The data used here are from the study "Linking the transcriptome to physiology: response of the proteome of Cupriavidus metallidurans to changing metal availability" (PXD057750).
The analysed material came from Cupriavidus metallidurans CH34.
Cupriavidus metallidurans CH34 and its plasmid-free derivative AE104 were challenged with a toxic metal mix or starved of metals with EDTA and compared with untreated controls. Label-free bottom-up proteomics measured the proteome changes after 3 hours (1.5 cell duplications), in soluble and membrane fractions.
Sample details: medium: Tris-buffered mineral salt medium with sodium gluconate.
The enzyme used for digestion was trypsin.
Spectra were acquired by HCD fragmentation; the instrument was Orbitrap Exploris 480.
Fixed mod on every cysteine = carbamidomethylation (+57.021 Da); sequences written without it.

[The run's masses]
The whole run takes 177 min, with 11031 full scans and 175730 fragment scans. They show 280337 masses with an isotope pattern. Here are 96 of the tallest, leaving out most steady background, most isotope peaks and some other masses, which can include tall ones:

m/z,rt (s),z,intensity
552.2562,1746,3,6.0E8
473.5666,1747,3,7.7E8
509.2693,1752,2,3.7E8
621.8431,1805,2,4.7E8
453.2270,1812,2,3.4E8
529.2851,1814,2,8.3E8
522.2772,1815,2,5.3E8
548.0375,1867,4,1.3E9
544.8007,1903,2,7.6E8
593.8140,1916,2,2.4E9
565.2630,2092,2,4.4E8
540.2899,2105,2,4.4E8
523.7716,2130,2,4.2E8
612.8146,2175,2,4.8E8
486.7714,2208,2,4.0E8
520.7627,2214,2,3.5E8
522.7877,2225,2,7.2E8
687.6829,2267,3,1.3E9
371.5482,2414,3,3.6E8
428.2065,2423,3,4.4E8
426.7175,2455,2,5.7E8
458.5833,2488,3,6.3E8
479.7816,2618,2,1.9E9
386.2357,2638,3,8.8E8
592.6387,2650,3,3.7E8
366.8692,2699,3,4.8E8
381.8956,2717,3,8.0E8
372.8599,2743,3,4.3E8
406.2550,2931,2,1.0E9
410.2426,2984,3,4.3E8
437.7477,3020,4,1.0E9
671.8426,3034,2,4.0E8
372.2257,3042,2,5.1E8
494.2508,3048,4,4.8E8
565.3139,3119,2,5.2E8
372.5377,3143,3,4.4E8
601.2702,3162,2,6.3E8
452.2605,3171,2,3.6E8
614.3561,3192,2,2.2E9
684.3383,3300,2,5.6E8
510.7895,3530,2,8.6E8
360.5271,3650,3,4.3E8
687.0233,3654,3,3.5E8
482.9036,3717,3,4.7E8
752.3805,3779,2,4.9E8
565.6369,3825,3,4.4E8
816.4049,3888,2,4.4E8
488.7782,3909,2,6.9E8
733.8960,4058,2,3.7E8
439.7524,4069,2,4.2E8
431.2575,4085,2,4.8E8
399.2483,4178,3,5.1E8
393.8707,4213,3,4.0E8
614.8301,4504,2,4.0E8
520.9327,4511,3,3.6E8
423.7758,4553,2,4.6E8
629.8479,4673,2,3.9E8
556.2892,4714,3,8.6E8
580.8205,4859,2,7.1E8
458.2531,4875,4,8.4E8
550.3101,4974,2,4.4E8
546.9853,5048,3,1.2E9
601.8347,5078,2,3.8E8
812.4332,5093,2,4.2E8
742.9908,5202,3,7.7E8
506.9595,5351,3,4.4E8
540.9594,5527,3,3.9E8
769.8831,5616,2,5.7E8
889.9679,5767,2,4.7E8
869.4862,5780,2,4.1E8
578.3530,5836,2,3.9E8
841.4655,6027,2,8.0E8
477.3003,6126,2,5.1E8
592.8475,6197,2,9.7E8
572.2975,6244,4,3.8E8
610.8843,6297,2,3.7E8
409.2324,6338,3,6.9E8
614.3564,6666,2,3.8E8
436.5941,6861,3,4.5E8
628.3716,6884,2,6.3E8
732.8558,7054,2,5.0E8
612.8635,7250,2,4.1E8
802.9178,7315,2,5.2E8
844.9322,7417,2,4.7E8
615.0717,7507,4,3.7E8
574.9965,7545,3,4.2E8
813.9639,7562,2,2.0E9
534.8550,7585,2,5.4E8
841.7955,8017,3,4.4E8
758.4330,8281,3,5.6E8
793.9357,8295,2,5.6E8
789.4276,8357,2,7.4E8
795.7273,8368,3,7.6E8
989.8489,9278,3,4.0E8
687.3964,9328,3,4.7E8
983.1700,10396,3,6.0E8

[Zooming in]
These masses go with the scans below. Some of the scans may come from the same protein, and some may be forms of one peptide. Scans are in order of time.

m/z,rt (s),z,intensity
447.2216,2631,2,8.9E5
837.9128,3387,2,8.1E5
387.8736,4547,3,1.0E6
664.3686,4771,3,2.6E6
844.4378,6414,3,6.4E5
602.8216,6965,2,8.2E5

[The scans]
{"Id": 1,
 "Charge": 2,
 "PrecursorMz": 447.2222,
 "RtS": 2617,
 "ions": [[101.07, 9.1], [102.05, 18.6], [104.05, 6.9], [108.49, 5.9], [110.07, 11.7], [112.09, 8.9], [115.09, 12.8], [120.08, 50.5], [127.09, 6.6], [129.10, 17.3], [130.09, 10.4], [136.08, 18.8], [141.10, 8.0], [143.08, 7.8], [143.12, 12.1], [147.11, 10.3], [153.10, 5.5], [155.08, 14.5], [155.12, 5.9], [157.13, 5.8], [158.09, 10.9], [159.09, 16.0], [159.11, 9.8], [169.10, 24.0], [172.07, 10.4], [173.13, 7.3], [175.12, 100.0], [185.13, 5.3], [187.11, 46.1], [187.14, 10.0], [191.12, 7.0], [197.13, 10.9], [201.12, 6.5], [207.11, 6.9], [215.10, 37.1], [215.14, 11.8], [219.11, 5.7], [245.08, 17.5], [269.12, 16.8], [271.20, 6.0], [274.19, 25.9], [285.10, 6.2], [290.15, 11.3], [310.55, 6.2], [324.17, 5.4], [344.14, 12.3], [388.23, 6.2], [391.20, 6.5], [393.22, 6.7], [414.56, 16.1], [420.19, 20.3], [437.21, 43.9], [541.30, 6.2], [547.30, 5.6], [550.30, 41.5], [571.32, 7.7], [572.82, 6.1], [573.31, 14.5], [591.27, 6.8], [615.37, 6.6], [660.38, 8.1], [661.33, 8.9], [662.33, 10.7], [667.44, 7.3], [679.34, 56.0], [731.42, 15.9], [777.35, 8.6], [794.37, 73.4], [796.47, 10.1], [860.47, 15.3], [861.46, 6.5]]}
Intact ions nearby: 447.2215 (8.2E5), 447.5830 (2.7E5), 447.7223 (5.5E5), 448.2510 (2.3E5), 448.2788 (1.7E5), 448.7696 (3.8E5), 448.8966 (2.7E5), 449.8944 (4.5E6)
Possible peptides: {"VDEIFDR": 0.99}
Matched peaks: 175.12 = y(1)+ | 794.37 = y(6)+ | 679.34 = y(5)+ | 120.08 = imm(F) | 187.11 = a(2)+ | 437.21 = y(3)+ | 550.30 = y(4)+ | 215.10 = b(2)+ | 420.19 = y(3)-NH3+ | 102.05 = imm(E) | 245.08 = int DE | 344.14 = b(3)+ | 290.15 = y(2)+ | 158.09 = y(1)-NH3+ | 112.09 = imm(R-NH3) | 661.33 = y(5)-H2O+

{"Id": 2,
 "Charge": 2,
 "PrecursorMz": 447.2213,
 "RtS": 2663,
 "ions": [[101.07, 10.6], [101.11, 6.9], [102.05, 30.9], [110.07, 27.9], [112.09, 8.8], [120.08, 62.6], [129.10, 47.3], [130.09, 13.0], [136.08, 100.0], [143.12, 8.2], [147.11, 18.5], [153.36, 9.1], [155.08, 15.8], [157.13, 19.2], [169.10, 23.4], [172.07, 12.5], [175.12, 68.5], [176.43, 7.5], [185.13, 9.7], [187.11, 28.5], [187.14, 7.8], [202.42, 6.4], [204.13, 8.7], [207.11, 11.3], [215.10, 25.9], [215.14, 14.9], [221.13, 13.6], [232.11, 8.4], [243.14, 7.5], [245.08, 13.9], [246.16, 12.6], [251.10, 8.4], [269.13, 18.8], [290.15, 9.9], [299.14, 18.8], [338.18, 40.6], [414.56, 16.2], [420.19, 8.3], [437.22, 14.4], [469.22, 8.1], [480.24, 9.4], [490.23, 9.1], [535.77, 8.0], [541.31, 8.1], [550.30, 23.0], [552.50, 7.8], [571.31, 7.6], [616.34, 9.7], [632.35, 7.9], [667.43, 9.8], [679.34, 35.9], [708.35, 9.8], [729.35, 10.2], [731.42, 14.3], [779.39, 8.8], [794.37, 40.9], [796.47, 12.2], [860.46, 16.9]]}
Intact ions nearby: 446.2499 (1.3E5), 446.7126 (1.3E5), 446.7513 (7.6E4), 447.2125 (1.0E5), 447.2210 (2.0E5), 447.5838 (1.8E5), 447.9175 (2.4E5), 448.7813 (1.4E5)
Same precursor as scan 1. Recurring here: scan 1's b(2)+, y(1)+, y(2)+, y(3)+, y(4)+, y(5)+ and y(6)+.
Possible peptides: {"VDEIFDR": 0.99}
Matched peaks: 175.12 = y(1)+ | 120.08 = imm(F) | 794.37 = y(6)+ | 679.34 = y(5)+ | 102.05 = imm(E) | 187.11 = a(2)+ | 215.10 = b(2)+ | 550.30 = y(4)+ | 437.22 = y(3)+ | 290.15 = y(2)+ | 112.09 = imm(R-NH3) | 420.19 = y(3)-NH3+

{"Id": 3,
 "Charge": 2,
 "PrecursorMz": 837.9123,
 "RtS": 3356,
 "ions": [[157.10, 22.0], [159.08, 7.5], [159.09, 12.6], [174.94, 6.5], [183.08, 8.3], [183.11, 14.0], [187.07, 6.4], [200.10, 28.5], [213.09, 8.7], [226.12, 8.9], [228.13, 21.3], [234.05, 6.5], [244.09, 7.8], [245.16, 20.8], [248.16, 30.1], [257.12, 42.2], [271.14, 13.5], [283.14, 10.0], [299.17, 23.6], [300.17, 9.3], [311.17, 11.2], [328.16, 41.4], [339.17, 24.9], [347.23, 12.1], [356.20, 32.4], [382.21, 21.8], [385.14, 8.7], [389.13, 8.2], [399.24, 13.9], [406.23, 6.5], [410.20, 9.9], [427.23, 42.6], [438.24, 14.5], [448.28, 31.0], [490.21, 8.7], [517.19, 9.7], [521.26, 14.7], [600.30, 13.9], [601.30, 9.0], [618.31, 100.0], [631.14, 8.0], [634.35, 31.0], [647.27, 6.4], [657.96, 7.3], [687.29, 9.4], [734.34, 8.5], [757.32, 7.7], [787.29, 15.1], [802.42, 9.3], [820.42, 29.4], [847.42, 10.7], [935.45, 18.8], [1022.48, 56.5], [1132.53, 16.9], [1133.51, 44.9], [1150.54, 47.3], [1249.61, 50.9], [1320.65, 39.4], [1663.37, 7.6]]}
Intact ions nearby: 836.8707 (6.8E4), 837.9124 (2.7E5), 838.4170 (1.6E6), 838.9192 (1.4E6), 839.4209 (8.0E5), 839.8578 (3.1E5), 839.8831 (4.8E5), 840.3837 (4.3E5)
Possible peptides: {"SANETGDVVAIPN(deam)GTTK": 0.70, "another sequence or form": 0.30}
Matched peaks: 618.31 = y(6)+ | 248.16 = y(2)+ | 521.26 = y(5)+ | 600.30 = y(6)-H2O+ | 802.42 = y(8)+ | 385.14 = b(4)-NH3+ | 159.08 = b(2)+ | 406.23 = y(4)+

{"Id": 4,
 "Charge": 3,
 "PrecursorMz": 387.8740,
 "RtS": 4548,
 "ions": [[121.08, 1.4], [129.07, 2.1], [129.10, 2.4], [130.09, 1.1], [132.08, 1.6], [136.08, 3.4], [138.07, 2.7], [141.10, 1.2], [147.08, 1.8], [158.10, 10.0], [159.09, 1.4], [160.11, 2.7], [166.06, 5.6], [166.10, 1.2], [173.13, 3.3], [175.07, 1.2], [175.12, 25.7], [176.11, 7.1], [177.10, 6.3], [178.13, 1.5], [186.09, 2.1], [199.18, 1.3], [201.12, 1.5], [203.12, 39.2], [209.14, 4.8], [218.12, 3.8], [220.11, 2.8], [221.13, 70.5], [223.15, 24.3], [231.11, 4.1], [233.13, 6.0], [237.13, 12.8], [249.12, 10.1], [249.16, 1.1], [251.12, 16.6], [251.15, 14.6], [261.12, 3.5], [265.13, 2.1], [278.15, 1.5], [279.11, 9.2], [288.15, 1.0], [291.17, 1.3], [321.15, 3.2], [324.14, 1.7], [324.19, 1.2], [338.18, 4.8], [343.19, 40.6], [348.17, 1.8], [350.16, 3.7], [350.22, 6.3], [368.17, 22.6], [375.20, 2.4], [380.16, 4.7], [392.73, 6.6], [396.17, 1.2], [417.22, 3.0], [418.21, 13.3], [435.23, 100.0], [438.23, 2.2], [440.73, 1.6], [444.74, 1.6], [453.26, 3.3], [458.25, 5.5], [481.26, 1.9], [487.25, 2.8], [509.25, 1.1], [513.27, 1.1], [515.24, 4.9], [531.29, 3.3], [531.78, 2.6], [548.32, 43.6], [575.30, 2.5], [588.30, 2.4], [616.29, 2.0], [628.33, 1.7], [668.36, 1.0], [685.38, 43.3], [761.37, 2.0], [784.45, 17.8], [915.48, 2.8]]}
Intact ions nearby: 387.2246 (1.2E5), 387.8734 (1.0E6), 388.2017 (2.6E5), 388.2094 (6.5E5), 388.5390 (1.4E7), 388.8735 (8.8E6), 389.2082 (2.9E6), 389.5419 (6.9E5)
Possible peptides: {"SSLLWHFGSK": 0.65, "another sequence or form": 0.35}
Matched peaks: 575.30 = y(5)+ | 129.10 = y(1)-H2O+ | 438.23 = y(4)+ | 761.37 = y(6)+ | 147.08 = a(2)+ | 159.09 = imm(W) | 291.17 = y(3)+ | 175.07 = b(2)+ | 130.09 = y(1)-NH3+ | 288.15 = b(3)+
Probably co-isolated: TFMVHIPYR (3+, m/z 388.54): 175.12 = y(1)+ | 249.12 = b(2)+ | 338.18 = y(2)+ | 380.16 = b(3)+ | 435.23 = y(3)+ | 548.32 = y(4)+ | 616.29 = b(5)+ | 685.38 = y(5)+ | 784.45 = y(6)+ | 915.48 = y(7)+

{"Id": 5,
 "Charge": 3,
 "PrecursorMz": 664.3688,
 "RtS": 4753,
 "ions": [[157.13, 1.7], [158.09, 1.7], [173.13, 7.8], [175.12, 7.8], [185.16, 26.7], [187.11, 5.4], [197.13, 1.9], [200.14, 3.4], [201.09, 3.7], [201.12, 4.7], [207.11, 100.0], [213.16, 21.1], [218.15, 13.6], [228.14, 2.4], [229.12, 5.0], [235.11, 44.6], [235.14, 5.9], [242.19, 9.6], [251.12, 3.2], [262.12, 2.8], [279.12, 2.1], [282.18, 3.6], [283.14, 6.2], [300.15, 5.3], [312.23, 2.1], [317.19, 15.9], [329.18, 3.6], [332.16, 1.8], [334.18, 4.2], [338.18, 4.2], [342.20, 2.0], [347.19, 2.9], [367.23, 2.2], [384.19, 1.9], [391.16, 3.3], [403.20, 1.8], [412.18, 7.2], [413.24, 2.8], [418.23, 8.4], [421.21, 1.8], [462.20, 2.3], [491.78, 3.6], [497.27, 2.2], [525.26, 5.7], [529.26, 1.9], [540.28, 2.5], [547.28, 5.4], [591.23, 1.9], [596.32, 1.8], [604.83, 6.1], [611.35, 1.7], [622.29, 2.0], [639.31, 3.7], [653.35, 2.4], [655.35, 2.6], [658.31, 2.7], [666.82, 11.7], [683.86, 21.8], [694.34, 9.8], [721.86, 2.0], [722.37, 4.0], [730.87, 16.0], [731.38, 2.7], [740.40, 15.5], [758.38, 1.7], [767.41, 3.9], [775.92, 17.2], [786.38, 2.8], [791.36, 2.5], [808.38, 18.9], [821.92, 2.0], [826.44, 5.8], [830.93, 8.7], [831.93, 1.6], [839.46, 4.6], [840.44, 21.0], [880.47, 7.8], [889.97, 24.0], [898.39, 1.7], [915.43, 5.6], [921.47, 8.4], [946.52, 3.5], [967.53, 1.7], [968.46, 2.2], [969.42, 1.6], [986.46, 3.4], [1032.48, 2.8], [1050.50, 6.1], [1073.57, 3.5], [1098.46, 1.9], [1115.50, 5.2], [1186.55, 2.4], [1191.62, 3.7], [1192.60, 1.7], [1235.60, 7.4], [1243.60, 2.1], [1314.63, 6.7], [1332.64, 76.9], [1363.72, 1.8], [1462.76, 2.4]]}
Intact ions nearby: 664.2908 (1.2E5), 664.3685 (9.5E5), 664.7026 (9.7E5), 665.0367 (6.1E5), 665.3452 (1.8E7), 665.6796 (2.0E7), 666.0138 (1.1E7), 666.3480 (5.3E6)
Possible peptides: {"VLVEALGTPERPLSPDAAR": 0.99}
Matched peaks: 185.16 = a(2)+ | 889.97 = y(17)++ | 683.86 = y(13)++ | 213.16 = b(2)+ | 840.44 = y(16)++ | 775.92 = y(15)++ | 317.19 = y(3)+ | 740.40 = y(14)++ | 175.12 = y(1)+ | 604.83 = y(11)++ | 826.44 = y(8)+ | 300.15 = int VEA | 767.41 = y(15)-NH3++ | 1191.62 = y(11)-NH3+ | 491.78 = y(9)++ | 413.24 = int LVEA | 655.35 = y(12)++ | 1462.76 = y(14)-NH3+ | 312.23 = b(3)+ | 342.20 = int LVE | 158.09 = y(1)-NH3+ | 831.93 = y(16)-NH3++

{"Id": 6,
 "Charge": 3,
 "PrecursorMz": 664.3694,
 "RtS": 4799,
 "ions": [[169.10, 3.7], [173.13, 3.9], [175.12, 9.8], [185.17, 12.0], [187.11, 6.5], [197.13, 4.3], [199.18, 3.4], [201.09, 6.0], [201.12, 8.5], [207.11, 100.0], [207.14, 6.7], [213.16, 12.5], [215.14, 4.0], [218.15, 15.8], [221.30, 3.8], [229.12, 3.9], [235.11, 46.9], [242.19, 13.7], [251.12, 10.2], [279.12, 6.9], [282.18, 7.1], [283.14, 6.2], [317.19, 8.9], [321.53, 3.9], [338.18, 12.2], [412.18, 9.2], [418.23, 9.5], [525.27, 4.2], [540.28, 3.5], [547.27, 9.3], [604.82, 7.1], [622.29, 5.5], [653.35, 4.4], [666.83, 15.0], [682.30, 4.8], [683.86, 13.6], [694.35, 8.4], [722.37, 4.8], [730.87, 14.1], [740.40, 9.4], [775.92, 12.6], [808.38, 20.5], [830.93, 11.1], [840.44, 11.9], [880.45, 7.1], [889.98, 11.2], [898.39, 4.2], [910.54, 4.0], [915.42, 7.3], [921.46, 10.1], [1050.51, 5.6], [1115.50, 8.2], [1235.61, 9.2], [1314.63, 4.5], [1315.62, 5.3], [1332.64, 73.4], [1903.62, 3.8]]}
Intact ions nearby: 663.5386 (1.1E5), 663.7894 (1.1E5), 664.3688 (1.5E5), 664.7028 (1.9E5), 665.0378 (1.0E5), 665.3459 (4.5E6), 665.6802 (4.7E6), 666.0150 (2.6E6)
Same precursor as scan 5. Recurring here: scan 5's y(1)+, y(3)+, y(11)++, y(13)++, y(14)++, y(15)++, y(16)++ and y(17)++.
Possible peptides: {"VLVEALGTPERPLSPDAAR": 0.90}
Matched peaks: 683.86 = y(13)++ | 775.92 = y(15)++ | 213.16 = b(2)+ | 185.17 = a(2)+ | 840.44 = y(16)++ | 889.98 = y(17)++ | 175.12 = y(1)+ | 740.40 = y(14)++ | 317.19 = y(3)+ | 604.82 = y(11)++
Probably co-isolated: AYVSLKPGQEINFEAEAK (3+, m/z 665.35): 218.15 = y(2)+ | 235.11 = b(2)+ | 418.23 = y(4)+ | 547.27 = y(5)+ | 808.38 = y(7)+ | 921.46 = y(8)+ | 1050.51 = y(9)+ | 1332.64 = y(12)+

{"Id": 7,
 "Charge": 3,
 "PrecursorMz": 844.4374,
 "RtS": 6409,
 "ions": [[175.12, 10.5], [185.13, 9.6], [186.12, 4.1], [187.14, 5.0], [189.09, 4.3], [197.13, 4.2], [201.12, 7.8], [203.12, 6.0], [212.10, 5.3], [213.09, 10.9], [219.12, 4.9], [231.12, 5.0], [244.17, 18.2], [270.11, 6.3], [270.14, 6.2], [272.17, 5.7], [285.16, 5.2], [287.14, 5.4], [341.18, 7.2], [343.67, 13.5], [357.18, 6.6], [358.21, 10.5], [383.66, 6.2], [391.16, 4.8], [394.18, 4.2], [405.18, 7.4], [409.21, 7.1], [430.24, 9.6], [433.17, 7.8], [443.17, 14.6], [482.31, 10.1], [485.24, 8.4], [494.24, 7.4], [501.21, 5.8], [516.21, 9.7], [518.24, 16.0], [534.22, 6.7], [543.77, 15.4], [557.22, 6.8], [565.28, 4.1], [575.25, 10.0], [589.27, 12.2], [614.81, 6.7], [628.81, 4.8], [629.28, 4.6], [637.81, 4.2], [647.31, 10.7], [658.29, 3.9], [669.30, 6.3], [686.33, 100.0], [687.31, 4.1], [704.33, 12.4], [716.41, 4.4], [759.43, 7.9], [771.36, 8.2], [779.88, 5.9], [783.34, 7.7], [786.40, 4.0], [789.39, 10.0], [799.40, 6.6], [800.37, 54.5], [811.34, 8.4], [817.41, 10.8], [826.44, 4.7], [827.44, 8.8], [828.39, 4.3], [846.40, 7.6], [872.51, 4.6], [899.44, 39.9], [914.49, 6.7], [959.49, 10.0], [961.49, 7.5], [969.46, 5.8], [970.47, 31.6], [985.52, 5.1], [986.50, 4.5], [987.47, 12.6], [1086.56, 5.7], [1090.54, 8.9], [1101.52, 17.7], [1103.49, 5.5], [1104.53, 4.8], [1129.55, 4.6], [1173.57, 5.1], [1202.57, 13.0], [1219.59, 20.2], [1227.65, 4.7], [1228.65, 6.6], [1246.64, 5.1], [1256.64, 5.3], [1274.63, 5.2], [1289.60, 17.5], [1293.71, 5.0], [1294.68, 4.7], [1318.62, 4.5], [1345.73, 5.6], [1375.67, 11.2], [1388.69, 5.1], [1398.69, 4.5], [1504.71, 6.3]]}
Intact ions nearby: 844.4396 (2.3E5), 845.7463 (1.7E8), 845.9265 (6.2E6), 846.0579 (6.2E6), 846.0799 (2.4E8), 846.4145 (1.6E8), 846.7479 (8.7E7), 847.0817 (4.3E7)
Possible peptides: {"SLISEHGYSEVTLDQISAQVGVAK": 0.60, "another sequence or form": 0.40}
Matched peaks: 1202.57 = b(11)+ | 759.43 = y(8)+ | 201.12 = b(2)+ | 1103.49 = b(10)+ | 872.51 = y(9)+ | 1398.69 = b(13)-H2O+

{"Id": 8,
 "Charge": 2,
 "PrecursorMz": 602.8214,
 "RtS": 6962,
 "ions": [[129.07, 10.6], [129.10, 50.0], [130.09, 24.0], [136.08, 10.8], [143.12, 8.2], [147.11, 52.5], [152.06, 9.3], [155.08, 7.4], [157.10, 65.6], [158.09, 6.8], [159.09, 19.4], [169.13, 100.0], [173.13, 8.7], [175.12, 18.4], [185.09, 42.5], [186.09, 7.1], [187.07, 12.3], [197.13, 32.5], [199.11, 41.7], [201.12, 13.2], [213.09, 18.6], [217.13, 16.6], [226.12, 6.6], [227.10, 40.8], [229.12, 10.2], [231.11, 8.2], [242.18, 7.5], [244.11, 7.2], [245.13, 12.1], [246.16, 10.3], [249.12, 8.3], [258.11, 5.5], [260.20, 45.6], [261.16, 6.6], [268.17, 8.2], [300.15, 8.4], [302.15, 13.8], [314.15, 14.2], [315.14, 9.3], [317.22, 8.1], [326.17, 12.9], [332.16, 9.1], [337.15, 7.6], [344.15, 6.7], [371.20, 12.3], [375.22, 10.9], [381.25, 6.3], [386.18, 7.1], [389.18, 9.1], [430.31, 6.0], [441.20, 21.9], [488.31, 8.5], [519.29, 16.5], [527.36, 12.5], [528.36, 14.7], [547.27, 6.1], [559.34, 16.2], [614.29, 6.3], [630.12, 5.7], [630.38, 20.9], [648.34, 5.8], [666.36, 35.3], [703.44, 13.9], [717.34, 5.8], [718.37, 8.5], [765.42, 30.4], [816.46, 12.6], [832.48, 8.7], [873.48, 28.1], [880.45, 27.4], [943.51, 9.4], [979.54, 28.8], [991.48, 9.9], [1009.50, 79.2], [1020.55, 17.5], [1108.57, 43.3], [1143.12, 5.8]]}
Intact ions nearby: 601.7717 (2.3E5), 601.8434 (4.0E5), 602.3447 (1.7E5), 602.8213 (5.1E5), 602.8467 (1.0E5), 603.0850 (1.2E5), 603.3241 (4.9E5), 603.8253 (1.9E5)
Possible peptides: {"SPFGWAALDIK": 0.99}
Matched peaks: 157.10 = a(2)+ | 147.11 = y(1)+ | 129.10 = y(1)-H2O+ | 260.20 = y(2)+ | 185.09 = b(2)+ | 873.48 = y(8)+ | 130.09 = y(1)-NH3+ | 630.38 = y(6)+ | 159.09 = imm(W) | 1020.55 = y(9)+ | 559.34 = y(5)+ | 314.15 = b(3)-H2O+ | 816.46 = y(7)+ | 375.22 = y(3)+ | 315.14 = int GWA | 389.18 = b(4)+ | 332.16 = b(3)+ | 488.31 = y(4)+ | 300.15 = int ALD | 242.18 = y(2)-H2O+ | 717.34 = b(7)+

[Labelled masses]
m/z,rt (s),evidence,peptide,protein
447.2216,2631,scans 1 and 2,VDEIFDR,"Transcriptional regulator, TetR family (Q1LC55)"
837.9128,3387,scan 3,SANETGDVVAIPN(deam)GTTK (uncertain),"Transcriptional regulator, TetR family (Q1LC55), if the peptide is right"
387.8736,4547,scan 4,SSLLWHFGSK (uncertain),"Transcriptional regulator, TetR family (Q1LC55), if the peptide is right"
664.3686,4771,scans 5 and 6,VLVEALGTPERPLSPDAAR,"Transcriptional regulator, TetR family (Q1LC55)"
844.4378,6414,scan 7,SLISEHGYSEVTLDQISAQVGVAK (uncertain),"Transcriptional regulator, TetR family (Q1LC55), if the peptide is right"
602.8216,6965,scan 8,SPFGWAALDIK,Exonuclease (Q1LHS0)

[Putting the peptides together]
- Scans 1, 2, 5 and 6: 2 peptides of Transcriptional regulator, TetR family (Rmet_5412, Q1LC55). These scans cover residues 101-107 and 149-167 of its 212 residues. Scans 3, 4 and 7 may belong here too.